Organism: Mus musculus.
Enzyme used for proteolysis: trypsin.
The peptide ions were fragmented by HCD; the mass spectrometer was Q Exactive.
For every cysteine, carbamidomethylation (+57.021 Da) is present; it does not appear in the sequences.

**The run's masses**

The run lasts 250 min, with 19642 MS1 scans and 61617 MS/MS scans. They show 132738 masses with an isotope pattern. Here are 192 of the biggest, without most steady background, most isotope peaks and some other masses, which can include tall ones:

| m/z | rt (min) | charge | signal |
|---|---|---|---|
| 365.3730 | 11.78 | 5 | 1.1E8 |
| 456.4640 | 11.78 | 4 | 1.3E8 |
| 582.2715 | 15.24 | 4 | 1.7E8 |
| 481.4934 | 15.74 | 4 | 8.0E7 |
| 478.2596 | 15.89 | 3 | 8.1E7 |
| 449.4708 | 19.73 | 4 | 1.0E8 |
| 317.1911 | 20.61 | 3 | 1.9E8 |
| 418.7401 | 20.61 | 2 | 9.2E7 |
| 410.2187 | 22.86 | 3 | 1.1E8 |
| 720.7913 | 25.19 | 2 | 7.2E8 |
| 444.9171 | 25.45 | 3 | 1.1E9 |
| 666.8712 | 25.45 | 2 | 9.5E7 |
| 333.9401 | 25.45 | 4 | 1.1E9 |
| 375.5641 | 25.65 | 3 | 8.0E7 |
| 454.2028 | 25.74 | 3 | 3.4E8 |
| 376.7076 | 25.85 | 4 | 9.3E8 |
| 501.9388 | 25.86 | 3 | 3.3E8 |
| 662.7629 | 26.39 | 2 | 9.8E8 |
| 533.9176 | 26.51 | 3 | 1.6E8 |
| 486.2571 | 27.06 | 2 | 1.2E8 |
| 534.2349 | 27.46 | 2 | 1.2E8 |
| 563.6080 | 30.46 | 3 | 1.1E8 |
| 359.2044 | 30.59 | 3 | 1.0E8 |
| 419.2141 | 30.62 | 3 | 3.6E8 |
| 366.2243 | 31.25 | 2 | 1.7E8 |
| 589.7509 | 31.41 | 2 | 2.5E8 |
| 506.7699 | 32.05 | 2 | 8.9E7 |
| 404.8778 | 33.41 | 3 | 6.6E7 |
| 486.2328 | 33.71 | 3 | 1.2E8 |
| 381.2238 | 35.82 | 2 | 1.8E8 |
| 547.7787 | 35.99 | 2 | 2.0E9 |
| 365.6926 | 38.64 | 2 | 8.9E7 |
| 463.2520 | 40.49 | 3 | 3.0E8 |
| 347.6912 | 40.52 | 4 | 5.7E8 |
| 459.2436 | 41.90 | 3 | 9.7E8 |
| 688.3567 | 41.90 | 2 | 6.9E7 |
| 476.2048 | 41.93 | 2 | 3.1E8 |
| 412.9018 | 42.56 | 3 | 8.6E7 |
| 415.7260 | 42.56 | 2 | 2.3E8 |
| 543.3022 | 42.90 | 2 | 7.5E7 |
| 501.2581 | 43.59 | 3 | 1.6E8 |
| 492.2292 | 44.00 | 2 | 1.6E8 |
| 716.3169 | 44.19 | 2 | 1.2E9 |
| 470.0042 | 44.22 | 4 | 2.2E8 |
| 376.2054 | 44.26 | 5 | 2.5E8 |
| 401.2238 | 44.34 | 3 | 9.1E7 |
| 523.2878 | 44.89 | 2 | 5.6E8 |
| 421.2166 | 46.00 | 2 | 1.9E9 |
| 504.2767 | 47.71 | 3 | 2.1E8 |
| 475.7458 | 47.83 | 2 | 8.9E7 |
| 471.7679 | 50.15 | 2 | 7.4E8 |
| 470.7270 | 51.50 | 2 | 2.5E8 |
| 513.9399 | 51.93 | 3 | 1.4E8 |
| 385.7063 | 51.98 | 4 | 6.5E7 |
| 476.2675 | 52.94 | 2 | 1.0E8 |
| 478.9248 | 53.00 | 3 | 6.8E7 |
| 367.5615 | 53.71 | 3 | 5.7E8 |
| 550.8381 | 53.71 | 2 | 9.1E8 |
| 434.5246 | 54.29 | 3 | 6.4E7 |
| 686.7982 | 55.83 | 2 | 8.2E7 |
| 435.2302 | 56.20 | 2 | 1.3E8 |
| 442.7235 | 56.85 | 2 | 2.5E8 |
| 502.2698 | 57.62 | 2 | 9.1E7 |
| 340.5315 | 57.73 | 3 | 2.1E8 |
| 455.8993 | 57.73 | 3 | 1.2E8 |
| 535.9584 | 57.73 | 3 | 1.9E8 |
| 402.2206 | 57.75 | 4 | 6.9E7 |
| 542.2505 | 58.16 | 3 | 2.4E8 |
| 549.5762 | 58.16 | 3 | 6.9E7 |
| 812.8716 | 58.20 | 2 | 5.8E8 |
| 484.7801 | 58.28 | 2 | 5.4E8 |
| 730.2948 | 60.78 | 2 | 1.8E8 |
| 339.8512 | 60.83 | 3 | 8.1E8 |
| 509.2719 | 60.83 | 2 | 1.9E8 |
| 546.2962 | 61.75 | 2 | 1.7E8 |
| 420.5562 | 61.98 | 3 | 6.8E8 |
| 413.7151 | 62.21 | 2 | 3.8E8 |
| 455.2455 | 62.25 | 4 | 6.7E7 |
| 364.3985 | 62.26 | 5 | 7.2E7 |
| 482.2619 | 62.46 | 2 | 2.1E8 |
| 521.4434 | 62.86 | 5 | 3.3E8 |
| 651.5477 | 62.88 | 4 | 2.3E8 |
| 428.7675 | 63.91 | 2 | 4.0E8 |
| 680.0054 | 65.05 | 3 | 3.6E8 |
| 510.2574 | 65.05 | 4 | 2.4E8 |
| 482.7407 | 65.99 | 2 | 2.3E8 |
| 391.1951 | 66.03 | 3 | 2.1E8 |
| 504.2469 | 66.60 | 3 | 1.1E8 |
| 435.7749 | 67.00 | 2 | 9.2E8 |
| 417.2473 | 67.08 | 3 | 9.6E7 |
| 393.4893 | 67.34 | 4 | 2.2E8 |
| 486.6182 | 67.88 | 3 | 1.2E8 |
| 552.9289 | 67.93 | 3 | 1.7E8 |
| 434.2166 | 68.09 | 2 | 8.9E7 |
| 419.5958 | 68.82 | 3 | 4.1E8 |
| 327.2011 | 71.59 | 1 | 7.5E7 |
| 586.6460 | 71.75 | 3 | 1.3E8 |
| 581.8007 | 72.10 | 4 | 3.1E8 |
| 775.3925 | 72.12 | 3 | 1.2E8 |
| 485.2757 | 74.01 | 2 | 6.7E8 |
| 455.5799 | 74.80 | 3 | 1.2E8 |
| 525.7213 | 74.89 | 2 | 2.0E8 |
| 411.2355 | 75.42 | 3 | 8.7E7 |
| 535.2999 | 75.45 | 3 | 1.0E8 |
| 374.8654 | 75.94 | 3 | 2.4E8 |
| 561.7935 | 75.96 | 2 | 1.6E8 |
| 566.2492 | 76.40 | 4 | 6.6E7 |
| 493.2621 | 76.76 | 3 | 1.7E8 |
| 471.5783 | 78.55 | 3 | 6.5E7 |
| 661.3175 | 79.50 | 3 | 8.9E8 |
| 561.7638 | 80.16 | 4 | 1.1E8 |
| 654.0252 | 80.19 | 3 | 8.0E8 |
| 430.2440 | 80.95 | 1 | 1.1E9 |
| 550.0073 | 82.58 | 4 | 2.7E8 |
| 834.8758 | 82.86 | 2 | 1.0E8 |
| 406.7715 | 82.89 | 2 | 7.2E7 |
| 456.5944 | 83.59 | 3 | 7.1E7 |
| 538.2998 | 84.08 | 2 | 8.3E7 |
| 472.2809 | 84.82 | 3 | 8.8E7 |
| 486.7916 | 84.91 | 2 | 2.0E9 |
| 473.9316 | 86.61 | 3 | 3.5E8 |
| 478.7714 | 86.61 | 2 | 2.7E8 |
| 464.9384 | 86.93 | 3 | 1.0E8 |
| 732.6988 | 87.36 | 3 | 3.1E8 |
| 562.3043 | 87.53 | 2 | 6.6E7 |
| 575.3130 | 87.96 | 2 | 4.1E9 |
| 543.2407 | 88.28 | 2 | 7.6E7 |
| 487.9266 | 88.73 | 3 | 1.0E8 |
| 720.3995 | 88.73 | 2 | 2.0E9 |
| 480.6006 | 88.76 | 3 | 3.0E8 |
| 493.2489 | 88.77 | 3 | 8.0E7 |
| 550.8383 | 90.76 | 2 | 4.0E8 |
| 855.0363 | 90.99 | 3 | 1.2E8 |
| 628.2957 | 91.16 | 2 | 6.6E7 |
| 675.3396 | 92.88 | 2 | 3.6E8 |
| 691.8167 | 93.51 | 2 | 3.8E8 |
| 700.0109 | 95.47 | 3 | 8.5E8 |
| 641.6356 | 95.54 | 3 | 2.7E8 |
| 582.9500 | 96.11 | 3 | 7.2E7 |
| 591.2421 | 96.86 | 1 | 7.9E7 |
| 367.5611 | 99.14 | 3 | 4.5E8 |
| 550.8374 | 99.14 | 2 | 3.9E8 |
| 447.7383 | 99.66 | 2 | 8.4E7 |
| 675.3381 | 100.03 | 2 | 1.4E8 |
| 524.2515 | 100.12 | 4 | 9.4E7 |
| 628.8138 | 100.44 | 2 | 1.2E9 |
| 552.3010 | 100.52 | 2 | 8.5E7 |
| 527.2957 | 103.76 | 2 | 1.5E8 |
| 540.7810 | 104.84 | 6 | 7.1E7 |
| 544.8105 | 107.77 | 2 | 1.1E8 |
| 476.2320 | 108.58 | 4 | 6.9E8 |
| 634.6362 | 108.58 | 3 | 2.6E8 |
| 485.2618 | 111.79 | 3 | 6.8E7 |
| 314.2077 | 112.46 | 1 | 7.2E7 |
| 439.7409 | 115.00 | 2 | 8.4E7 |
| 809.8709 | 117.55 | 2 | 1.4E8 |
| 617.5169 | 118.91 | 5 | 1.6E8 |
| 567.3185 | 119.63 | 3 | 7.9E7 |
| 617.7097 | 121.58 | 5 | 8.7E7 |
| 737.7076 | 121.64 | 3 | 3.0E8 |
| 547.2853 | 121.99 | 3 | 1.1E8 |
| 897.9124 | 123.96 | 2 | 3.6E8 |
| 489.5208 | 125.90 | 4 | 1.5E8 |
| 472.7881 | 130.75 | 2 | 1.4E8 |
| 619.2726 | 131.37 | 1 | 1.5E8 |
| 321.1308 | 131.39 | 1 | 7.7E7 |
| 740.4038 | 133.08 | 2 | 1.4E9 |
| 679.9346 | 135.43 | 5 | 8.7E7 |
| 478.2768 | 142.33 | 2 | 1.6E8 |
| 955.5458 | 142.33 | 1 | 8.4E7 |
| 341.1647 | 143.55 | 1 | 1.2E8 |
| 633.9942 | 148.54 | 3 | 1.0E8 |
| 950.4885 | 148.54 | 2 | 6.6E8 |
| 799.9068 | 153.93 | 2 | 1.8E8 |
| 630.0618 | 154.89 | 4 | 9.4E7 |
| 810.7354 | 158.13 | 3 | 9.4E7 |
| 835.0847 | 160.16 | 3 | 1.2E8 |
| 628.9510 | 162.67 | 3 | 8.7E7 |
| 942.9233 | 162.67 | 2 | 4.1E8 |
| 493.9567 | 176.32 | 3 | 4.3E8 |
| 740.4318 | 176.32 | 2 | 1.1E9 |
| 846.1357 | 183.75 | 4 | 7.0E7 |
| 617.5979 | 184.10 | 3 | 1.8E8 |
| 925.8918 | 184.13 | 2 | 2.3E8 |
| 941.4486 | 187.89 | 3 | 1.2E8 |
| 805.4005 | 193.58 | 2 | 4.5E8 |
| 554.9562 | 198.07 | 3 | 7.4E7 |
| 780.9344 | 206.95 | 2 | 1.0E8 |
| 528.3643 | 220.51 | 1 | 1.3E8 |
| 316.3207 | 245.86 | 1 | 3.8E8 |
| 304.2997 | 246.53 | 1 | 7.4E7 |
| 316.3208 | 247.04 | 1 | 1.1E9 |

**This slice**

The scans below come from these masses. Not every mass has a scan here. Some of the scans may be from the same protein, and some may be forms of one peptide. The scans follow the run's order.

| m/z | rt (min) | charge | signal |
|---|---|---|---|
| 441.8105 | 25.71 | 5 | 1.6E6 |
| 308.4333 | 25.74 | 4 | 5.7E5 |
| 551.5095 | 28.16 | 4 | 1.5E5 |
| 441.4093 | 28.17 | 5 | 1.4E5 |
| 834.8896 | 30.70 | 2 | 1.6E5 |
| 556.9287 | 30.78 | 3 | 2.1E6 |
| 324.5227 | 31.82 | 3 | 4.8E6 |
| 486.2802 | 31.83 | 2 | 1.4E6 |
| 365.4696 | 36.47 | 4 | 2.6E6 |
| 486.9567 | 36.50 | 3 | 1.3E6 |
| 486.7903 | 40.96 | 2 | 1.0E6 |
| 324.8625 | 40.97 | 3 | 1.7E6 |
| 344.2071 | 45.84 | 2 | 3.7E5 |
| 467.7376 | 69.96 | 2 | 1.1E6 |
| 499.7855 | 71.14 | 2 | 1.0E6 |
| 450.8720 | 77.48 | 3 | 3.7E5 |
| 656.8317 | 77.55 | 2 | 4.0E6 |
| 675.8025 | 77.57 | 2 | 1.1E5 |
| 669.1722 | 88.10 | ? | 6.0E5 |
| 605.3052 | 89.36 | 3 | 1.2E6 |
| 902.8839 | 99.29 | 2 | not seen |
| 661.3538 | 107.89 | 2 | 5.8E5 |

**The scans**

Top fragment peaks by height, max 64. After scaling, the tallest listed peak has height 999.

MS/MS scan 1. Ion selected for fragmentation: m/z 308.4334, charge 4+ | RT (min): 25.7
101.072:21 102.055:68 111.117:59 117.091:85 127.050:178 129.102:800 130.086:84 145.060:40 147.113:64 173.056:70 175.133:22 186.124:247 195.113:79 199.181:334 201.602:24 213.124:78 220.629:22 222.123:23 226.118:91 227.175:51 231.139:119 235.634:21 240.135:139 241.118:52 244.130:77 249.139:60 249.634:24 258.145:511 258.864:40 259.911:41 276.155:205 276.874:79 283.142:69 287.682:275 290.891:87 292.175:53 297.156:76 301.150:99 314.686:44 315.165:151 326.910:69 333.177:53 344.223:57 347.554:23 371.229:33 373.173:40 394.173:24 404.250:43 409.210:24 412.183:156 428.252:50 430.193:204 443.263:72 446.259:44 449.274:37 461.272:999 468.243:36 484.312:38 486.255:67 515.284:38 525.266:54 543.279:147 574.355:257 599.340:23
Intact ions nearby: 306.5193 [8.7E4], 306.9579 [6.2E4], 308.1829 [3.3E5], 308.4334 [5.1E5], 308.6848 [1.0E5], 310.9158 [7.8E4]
Identified fragments: imm(E) 102.055, y1-H2O 129.102, y1-NH3 130.086, a2 145.060, y1 147.113, b2 173.056, internal-GK 186.124, internal-LL-CO 199.181, internal-LL 227.175, y4^2 231.139, internal-DK 244.130, y2-H2O 258.145, y2 276.155, b3-H2O 283.142, y5^2 287.682, internal-GKE-H2O 297.156, b3 301.150, internal-GKE 315.165, y6^2 344.223, internal-KEL 371.229, internal-DKE 373.173, y3 404.250, b4-H2O 412.183, internal-IGKE 428.252, b4 430.193, y4-H2O 443.263, y4 461.272, internal-KELL 484.312, internal-DKEL 486.255, a5 515.284, b5-H2O 525.266, b5 543.279, y5 574.355
Top hit: GDKELLIGKEK isolated at M+1
Confidence in the match: high, 99%
From: Fibrinogen alpha chain (Fga, E9PV24)

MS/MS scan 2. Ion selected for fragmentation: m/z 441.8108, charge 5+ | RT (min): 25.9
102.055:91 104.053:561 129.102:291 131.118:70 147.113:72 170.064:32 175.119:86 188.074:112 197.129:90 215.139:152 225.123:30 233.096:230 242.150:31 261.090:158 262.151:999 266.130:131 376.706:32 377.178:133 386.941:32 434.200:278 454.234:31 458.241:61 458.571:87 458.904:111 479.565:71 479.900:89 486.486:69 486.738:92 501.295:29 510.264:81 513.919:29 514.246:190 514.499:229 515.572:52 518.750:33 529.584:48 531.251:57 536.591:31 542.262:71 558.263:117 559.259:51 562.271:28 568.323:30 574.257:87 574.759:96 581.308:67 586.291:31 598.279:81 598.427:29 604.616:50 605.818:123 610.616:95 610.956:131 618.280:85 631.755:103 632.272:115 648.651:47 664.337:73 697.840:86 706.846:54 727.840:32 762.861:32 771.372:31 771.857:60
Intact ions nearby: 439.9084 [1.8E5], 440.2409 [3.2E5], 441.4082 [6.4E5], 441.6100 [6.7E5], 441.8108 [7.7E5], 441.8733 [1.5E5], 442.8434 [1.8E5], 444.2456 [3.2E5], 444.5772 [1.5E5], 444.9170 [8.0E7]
Identified fragments: imm(E) 102.055, imm(M) 104.053, y1 175.119, a2 233.096, b2 261.090, y2 262.151, y5^2 266.130, y3 377.178, y4 434.200, y16^3 515.572, y5 531.251, b16^3 558.263, y12^2 574.257, y12^2 isotope 574.759, y18^3 610.616, y18^3 isotope 610.956, y6 618.280
Top hit: MELERPGKDGGSRGDSPGDSR isolated at M+2
Confidence in the match: high, 99%
From: Fibrinogen alpha chain (Fga, E9PV24)

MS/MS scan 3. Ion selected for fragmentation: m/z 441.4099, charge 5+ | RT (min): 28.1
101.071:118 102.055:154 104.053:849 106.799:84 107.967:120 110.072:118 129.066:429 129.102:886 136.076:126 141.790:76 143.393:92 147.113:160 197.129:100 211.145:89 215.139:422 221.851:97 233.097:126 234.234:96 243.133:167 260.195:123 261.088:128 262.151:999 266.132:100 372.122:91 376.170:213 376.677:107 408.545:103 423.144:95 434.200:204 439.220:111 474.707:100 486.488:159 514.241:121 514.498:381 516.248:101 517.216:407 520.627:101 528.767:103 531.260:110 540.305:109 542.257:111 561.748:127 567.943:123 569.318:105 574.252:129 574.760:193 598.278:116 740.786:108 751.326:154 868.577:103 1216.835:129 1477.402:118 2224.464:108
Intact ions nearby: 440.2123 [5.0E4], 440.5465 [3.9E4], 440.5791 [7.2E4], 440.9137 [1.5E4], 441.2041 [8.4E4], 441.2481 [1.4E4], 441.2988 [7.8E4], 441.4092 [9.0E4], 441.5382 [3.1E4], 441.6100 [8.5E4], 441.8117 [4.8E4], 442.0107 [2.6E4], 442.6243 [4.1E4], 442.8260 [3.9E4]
Identified fragments: imm(E) 102.055, imm(M) 104.053, a2 233.097, b2 261.088, y2 262.151, y5^2 266.132, y4 434.200, b9^2 528.767, y5 531.260, y12^2 574.252
Top hit: MELERPGKDGGSRGDSPGDSR
Confidence in the match: fairly high, 90%
From: Fibrinogen alpha chain (Fga, E9PV24)

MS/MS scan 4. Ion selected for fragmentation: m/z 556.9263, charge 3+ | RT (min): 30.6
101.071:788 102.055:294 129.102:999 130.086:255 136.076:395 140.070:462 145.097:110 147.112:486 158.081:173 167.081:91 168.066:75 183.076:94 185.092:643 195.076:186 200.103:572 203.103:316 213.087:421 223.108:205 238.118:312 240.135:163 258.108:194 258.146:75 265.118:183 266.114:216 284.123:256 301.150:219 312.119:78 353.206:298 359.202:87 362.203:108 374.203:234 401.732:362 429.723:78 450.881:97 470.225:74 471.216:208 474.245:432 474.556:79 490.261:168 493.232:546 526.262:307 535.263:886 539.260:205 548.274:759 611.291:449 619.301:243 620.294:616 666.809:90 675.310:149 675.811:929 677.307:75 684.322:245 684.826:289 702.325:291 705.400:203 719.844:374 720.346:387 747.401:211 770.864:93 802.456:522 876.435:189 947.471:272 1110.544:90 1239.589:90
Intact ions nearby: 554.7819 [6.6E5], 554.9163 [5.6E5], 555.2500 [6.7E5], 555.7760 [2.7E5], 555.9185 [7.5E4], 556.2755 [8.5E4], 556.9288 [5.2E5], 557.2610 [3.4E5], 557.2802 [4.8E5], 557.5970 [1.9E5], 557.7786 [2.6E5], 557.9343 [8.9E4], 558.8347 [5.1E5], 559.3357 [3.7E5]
Identified fragments: imm(Q) 101.071, a1 102.055, y1-H2O 129.102, y1-NH3 130.086, imm(Y) 136.076, y1 147.112, a2 203.103, b2-H2O 213.087, y2-NH3 258.146, b3-H2O 284.123, y5-H2O^2 301.150, y3 362.203, y6^2 374.203, y7-H2O^2 429.723, y8^2 474.245, y4 490.261, y10-H2O^2 611.291, y5 619.301, y10^2 620.294, y11-H2O^2 675.310, y11-NH3^2 675.811, y11^2 684.322, y11^2 isotope 684.826, y12^2 719.844, y12^2 isotope 720.346, y6 747.401, y7 876.435, y8 947.471, y9 1110.544, y10 1239.589
Top hit: ETAQEYAEKEQSQK
Confidence in the match: fairly high, 90%
From: Armadillo-like helical domain-containing protein 4 (Armh4, Q8BT18)

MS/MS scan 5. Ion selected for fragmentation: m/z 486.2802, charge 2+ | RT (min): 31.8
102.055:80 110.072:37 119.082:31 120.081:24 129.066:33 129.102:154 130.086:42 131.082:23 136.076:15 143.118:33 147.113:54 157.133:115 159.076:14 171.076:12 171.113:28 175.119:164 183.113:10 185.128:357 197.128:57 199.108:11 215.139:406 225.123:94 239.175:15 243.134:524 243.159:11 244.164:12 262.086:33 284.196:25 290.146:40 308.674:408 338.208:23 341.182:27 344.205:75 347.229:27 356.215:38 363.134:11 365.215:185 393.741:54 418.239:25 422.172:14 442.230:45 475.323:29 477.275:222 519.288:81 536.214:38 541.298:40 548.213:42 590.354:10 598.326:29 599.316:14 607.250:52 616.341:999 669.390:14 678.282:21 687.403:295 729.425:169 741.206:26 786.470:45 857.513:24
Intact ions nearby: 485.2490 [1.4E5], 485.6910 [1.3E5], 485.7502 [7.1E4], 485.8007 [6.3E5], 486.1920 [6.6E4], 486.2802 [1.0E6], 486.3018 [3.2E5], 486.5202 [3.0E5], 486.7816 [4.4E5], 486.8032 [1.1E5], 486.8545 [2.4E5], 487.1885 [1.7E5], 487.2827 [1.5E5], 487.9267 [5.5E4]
Identified fragments: a1 102.055, internal-PT-CO 171.113, y1 175.119, internal-PT 199.108, a2 215.139, b2-H2O 225.123, b2 243.134, y2 290.146, y5^2 308.674, b3-H2O 338.208, b3 356.215, y6^2 365.215, y3 418.239, internal-PTKD 442.230, p-H2O^2 477.275, y4 519.288, y5-H2O 598.326, y5-NH3 599.316, y5 616.341, y6 729.425
Top hit: ELLPTKDR
Confidence in the match: high, 99%
From: Fibrinogen alpha chain (Fga, E9PV24)

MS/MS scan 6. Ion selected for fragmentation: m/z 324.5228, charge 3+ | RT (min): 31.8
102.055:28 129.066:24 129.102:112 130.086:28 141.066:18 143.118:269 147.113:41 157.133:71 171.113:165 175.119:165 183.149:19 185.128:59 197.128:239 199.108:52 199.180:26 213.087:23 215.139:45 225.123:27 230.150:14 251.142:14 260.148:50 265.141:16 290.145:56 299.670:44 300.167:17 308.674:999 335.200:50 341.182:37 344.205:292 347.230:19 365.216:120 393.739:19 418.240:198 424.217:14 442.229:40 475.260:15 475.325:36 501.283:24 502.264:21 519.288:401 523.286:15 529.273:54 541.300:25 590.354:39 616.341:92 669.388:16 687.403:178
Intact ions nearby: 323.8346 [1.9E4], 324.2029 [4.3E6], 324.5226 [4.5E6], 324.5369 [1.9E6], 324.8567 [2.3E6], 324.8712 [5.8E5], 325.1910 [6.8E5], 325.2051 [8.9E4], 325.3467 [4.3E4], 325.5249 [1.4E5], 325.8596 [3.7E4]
Same neutral mass as scan 5, at another charge and at about the same time. Shared peaks include scan 5's y1, y2, y3, y4, y5, y5^2 and y6^2.
Identified fragments: a1 102.055, internal-PT-CO 171.113, y1 175.119, internal-PT 199.108, a2 215.139, b2-H2O 225.123, internal-TK 230.150, y4-H2O^2 251.142, y4^2 260.148, y2 290.145, y5-H2O^2 299.670, y5^2 308.674, y6^2 365.216, y3 418.240, internal-PTKD 442.229, y4-NH3 502.264, y4 519.288, y5 616.341
Top hit: ELLPTKDR
Confidence in the match: high, 99%
From: Fibrinogen alpha chain (Fga, E9PV24)

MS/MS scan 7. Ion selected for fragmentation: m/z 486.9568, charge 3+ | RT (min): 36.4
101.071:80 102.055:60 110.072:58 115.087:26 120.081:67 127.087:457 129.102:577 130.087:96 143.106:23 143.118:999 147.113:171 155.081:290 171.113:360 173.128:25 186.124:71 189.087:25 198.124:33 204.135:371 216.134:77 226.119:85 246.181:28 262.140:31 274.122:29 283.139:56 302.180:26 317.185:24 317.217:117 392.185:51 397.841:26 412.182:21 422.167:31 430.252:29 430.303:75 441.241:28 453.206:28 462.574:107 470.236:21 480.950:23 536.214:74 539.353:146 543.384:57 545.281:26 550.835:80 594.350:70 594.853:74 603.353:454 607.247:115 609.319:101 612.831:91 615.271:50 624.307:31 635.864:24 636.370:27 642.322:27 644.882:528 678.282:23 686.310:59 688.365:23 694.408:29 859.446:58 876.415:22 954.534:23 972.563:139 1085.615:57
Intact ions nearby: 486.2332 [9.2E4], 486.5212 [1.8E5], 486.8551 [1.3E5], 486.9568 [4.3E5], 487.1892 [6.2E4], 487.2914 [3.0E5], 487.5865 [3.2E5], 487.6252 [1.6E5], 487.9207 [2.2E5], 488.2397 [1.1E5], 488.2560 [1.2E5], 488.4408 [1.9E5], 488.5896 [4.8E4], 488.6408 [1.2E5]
Identified fragments: imm(E) 102.055, y1-H2O 129.102, y1-NH3 130.087, a2 143.118, y1 147.113, b2 171.113, y2-H2O 186.124, internal-TS 189.087, internal-SK-H2O 198.124, y2 204.135, internal-SK 216.134, y3 317.217, y12^3 430.252, y4 430.303, p-H2O^3 480.950, y5 543.384, y10^2 550.835, y11^2 594.350, y11^2 isotope 594.853, y12-H2O^2 635.864, y12-NH3^2 636.370, b7-NH3 642.322, y12^2 644.882, y13^2 694.408, y9 972.563
Top hit: AVTSKGDKELLIGK
Confidence in the match: high, 99%
From: Fibrinogen alpha chain (Fga, E9PV24)

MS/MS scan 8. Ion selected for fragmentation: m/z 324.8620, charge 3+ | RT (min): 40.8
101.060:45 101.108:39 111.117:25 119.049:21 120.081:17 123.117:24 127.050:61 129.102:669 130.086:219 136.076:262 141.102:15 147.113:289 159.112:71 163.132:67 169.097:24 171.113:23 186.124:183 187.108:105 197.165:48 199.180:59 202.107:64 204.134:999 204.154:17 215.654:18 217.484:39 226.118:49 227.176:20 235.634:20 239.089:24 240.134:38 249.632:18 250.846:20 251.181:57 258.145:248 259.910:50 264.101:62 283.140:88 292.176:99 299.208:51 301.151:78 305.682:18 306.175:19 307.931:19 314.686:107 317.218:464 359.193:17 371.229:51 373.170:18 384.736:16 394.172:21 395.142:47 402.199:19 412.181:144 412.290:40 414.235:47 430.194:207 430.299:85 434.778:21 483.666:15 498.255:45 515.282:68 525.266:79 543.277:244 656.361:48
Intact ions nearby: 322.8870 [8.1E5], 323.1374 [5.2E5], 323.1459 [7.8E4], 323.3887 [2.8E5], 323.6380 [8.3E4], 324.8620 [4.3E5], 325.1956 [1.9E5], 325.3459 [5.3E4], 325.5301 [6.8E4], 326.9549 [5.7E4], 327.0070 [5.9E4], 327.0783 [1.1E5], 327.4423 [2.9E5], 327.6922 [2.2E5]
Compared with scan 7, the neutral mass is about 486.28 Da lighter. Shared peaks include scan 7's y1, y2, y3 and y4.
Identified fragments: imm(K) 101.108, y1-H2O 129.102, y1-NH3 130.086, y1 147.113, y3^2 159.112, internal-IG 171.113, y2-H2O 186.124, y2-NH3 187.108, internal-LL-CO 199.180, y2 204.134, y4^2 215.654, internal-LL 227.176, internal-KE-H2O 240.134, internal-KE 258.145, b3-H2O 283.140, y3-H2O 299.208, b3 301.151, y3 317.218, internal-KEL 371.229, internal-DKE 373.170, a4 402.199, b4-H2O 412.181, y4-H2O 412.290, b4 430.194, y4 430.299, a5 515.282, b5-H2O 525.266, b5 543.277, b6 656.361
Top hit: GDKELLIGK
Confidence in the match: high, 99%
From: Fibrinogen alpha chain (Fga, E9PV24)

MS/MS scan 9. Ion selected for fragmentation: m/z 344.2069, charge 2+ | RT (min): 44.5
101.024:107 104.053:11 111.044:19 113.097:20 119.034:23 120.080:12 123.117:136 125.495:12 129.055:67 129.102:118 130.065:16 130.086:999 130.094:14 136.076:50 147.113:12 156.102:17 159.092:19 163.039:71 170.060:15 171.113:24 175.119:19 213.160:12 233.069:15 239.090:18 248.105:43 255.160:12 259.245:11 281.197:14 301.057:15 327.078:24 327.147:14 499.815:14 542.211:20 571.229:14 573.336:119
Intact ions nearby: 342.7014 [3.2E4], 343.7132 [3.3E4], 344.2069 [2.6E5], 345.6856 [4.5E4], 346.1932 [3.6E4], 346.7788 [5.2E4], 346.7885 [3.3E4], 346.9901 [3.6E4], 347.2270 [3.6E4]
Identified fragments: nothing assigned
Top hit: none found

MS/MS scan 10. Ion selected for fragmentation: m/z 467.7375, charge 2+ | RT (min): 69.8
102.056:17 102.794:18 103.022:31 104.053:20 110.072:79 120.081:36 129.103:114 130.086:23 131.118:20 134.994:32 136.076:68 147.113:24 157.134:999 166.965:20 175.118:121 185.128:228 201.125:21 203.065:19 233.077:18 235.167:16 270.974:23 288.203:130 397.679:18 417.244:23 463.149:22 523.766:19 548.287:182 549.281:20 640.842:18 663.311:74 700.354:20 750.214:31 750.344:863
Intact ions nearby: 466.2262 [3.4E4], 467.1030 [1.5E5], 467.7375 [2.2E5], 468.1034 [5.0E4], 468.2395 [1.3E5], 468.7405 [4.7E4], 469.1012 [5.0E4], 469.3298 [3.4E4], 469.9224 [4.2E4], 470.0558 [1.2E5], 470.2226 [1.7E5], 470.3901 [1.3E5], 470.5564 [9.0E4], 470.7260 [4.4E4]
Identified fragments: imm(E) 102.056, imm(M) 104.053, a2 157.134, y1 175.118, b2 185.128, internal-IS 201.125, internal-SD 203.065, y2 288.203, y3 417.244, internal-SDME 463.149, y4 548.287, y5 663.311, y6 750.344
Top hit: AISDMELR
Confidence in the match: high, 99%
From: Vasopressin-neurophysin 2-copeptin (Avp, P35455)

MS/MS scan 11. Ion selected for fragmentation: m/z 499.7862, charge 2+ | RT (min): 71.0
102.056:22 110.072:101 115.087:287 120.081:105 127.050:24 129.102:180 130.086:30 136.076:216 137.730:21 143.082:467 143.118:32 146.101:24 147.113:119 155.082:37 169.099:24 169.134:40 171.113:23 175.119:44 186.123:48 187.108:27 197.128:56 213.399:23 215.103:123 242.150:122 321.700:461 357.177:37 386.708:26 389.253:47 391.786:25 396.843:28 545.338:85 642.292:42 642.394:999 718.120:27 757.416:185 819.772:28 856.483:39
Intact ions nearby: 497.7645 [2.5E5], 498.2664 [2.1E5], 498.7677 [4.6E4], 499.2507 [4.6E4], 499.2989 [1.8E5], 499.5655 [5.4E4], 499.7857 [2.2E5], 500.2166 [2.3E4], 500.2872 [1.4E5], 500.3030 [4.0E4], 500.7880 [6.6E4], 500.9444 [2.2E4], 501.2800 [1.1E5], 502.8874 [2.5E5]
Identified fragments: a2 115.087, b2 143.082, internal-AV-CO 143.118, internal-PG 155.082, internal-AV 171.113, y1 175.119, internal-VD-CO 187.108, internal-VD 215.103, b3 242.150, y6^2 321.700, b4 357.177, y3 389.253, y5 545.338, y6 642.394, y7 757.416, y8 856.483
Top hit: AAVDPGVLTR
Confidence in the match: high, 99%
From: Beta-1,3-N-acetylglucosaminyltransferase lunatic fringe (Lfng, O09010)

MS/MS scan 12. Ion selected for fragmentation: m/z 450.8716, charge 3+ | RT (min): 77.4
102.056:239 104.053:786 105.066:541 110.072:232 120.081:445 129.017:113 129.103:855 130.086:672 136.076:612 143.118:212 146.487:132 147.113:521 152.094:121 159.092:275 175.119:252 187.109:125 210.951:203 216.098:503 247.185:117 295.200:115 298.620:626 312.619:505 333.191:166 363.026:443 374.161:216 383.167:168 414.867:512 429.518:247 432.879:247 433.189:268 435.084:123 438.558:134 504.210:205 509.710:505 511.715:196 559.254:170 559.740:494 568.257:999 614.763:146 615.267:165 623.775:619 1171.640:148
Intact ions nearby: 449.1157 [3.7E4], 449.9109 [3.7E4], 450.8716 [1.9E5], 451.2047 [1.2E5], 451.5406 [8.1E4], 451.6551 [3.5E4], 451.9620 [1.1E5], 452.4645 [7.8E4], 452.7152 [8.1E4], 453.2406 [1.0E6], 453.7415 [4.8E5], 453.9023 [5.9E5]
Identified fragments: imm(E) 102.056, y1-H2O 129.103, y1-NH3 130.086, y1 147.113, imm(W) 159.092, b2 216.098, y2 333.191, y6-H2O^2 374.161, y6^2 383.167, y8^2 511.715, y9-H2O^2 559.254, y9-NH3^2 559.740, y9^2 568.257, y10-NH3^2 623.775
Top hit: SQLQEAPPEWK plus a calcium ion in place of two protons (+37.947 Da), site not determined
Confidence in the match: fairly high, 90%
From: Fibrinogen alpha chain (Fga, E9PV24)

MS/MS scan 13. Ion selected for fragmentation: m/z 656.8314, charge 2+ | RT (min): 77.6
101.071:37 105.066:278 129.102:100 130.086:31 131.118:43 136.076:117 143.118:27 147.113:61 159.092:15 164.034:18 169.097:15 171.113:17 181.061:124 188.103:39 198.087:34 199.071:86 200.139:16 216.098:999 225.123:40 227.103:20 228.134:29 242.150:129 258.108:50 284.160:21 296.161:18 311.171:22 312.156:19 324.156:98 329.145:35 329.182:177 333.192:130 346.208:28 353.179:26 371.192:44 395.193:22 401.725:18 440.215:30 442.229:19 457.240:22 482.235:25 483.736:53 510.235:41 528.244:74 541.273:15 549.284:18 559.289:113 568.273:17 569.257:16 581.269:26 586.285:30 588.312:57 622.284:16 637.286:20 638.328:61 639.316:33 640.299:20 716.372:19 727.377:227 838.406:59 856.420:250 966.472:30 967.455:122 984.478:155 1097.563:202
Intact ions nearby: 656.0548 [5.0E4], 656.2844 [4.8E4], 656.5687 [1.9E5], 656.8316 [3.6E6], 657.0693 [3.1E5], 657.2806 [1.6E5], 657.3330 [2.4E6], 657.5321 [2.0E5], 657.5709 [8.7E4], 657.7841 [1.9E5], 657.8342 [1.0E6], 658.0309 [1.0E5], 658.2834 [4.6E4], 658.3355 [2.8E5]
Against scan 12, the neutral mass is about 37.94 Da lighter. Recurring here: scan 12's b2, y1 and y2. Moved by the same mass, divided by the ion's charge: scan 12's y9^2 to 549.284.
Identified fragments: imm(Q) 101.071, y1-H2O 129.102, y1-NH3 130.086, y1 147.113, imm(W) 159.092, internal-AP 169.097, a2 188.103, b2-H2O 198.087, b2-NH3 199.071, b2 216.098, internal-PE 227.103, internal-QL 242.150, internal-QE 258.108, b3-H2O 311.171, b3-NH3 312.156, internal-PPE 324.156, internal-QEA 329.145, b3 329.182, y2 333.192, internal-LQE-H2O 353.179, internal-LQE 371.192, internal-EAPP 395.193, b4-NH3 440.215, internal-LQEA 442.229, b4 457.240, y8-H2O^2 483.736, internal-PPEW 510.235, y4-H2O 541.273, y9^2 549.284, y4 559.289, b5-H2O 568.273, b5-NH3 569.257, b5 586.285, y5-H2O 638.328, b6-H2O 639.316, b6-NH3 640.299, y6 727.377, y7-H2O 838.406, y7 856.420, y8-H2O 966.472, y8-NH3 967.455, y8 984.478, y9 1097.563
Top hit: SQLQEAPPEWK
Confidence in the match: high, 99%
From: Fibrinogen alpha chain (Fga, E9PV24)

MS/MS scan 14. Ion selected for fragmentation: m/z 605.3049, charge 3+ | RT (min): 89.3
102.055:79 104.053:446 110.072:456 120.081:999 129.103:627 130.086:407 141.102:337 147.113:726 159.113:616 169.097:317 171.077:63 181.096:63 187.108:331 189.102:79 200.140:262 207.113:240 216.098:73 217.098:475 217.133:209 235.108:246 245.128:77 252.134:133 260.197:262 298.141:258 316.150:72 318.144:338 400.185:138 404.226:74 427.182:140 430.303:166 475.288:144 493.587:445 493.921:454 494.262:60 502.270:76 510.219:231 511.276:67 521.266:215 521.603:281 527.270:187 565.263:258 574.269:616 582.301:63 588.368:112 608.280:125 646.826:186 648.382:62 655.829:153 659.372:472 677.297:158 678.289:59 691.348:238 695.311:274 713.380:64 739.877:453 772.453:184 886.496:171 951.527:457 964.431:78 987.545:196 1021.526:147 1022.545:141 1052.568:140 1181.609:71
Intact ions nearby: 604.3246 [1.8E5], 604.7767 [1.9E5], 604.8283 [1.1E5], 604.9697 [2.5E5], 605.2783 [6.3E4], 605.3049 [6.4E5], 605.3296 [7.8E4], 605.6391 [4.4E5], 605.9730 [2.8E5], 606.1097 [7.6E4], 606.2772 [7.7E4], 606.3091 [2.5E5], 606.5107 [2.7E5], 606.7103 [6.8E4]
Identified fragments: imm(E) 102.055, imm(H) 110.072, imm(F) 120.081, y1-H2O 129.103, y1-NH3 130.086, y1 147.113, a2 207.113, internal-GSA 216.098, b2-H2O 217.098, b2 235.108, y2 260.197, internal-PAE 298.141, b3-H2O 318.144, internal-PAEE 427.182, y5 475.288, y14^3 493.587, y14^3 isotope 493.921, y15^3 527.270, y11-H2O^2 582.301, y6 588.368, y12-H2O^2 646.826, y12^2 655.829, y13^2 691.348, y14^2 739.877, y9 951.527, y10 1052.568, y11 1181.609
Top hit: FSTPAEETPEHLGSALK
Confidence in the match: high, 99%
From: Protein shisa-5 (Shisa5, Q9D7I0)

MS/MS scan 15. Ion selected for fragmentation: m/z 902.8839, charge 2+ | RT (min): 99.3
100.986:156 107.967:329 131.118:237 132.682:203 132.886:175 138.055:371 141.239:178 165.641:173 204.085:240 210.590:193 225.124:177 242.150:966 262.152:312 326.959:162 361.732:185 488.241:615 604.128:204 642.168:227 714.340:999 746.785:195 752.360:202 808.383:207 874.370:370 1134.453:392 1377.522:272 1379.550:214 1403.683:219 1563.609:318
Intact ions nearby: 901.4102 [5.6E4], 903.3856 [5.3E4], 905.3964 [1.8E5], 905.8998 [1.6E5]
Identified fragments: b2-NH3 225.124, b2 242.150, y2 262.152, y4 488.241, y6 714.340, y7 874.370, y9 1134.453, y11 1377.522, y12 1563.609
Top hit: IQWNEEMCPEPESR
Confidence in the match: high, 99%
From: Protein shisa-5 (Shisa5, Q9D7I0)

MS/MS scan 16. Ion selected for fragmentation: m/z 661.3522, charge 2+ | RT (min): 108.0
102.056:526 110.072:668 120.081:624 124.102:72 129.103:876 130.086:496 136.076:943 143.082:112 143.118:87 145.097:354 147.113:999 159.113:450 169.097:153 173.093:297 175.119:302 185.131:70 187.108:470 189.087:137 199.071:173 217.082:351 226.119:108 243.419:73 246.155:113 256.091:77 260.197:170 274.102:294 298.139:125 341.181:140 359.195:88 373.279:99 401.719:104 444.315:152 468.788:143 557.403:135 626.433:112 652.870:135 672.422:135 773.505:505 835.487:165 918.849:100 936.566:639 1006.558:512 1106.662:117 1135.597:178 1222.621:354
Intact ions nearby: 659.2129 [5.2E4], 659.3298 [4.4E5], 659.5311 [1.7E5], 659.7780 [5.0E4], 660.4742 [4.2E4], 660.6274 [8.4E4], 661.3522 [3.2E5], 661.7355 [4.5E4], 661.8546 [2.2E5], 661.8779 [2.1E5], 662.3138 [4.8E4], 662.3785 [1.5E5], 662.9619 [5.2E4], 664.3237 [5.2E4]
Identified fragments: imm(E) 102.056, y1-H2O 129.103, y1-NH3 130.086, imm(Y) 136.076, y1 147.113, a2 159.113, b2-H2O 169.097, b2 187.108, internal-SE-CO 189.087, internal-SE-H2O 199.071, internal-SE 217.082, internal-SEG-H2O 256.091, y2 260.197, internal-SEG 274.102, b3-H2O 298.139, y3 373.279, y4 444.315, y5 557.403, y6 672.422, y7 835.487, y9 1006.558, y10 1135.597, y11 1222.621
Top hit: VSEGNYDIALIK
Confidence in the match: high, 99%
From: Plasma kallikrein (Klkb1, P26262)

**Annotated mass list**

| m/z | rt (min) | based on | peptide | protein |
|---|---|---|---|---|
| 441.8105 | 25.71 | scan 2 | MELERPGKDGGSRGDSPGDSR isolated at M+2 | Fga |
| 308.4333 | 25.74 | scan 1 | GDKELLIGKEK isolated at M+1 | Fga |
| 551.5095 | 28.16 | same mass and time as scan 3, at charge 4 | MELERPGKDGGSRGDSPGDSR | Fga |
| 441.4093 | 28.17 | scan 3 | MELERPGKDGGSRGDSPGDSR | Fga |
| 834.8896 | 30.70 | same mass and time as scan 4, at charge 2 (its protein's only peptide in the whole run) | ETAQEYAEKEQSQK | Armh4 (rests on one peptide) |
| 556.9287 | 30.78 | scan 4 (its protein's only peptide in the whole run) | ETAQEYAEKEQSQK | Armh4 (rests on one peptide) |
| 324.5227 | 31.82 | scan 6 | ELLPTKDR | Fga |
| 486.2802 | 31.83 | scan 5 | ELLPTKDR | Fga |
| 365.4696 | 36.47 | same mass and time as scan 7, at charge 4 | AVTSKGDKELLIGK | Fga |
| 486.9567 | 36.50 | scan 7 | AVTSKGDKELLIGK | Fga |
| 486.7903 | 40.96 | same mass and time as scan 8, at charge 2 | GDKELLIGK | Fga |
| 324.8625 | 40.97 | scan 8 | GDKELLIGK | Fga |
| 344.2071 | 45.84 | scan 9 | unknown | - |
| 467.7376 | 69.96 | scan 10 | AISDMELR | Avp |
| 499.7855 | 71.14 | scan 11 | AAVDPGVLTR | Lfng |
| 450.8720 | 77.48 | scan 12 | SQLQEAPPEWK plus a calcium ion in place of two protons (+37.947 Da), site not determined | Fga |
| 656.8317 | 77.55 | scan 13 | SQLQEAPPEWK | Fga |
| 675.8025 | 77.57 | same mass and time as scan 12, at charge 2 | SQLQEAPPEWK + a calcium ion in place of two protons (+37.947 Da) (site open) | Fga |
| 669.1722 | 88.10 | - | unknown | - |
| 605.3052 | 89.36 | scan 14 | FSTPAEETPEHLGSALK | Shisa5 |
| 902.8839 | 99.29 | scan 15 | IQWNEEMCPEPESR | Shisa5 |
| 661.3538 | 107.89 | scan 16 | VSEGNYDIALIK | Klkb1 |

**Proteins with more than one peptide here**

- Scans 1, 2, 3, 5, 6, 7, 8, 12 and 13: 6 peptides of Fibrinogen alpha chain (Fga, E9PV24). These scans cover residues 212-219, 240-250, 260-280 and 380-395 of its 789 residues.
- Scans 14 and 15: 2 peptides of Protein shisa-5 (Shisa5, Q9D7I0). These scans cover residues 63-93 of its 235 residues.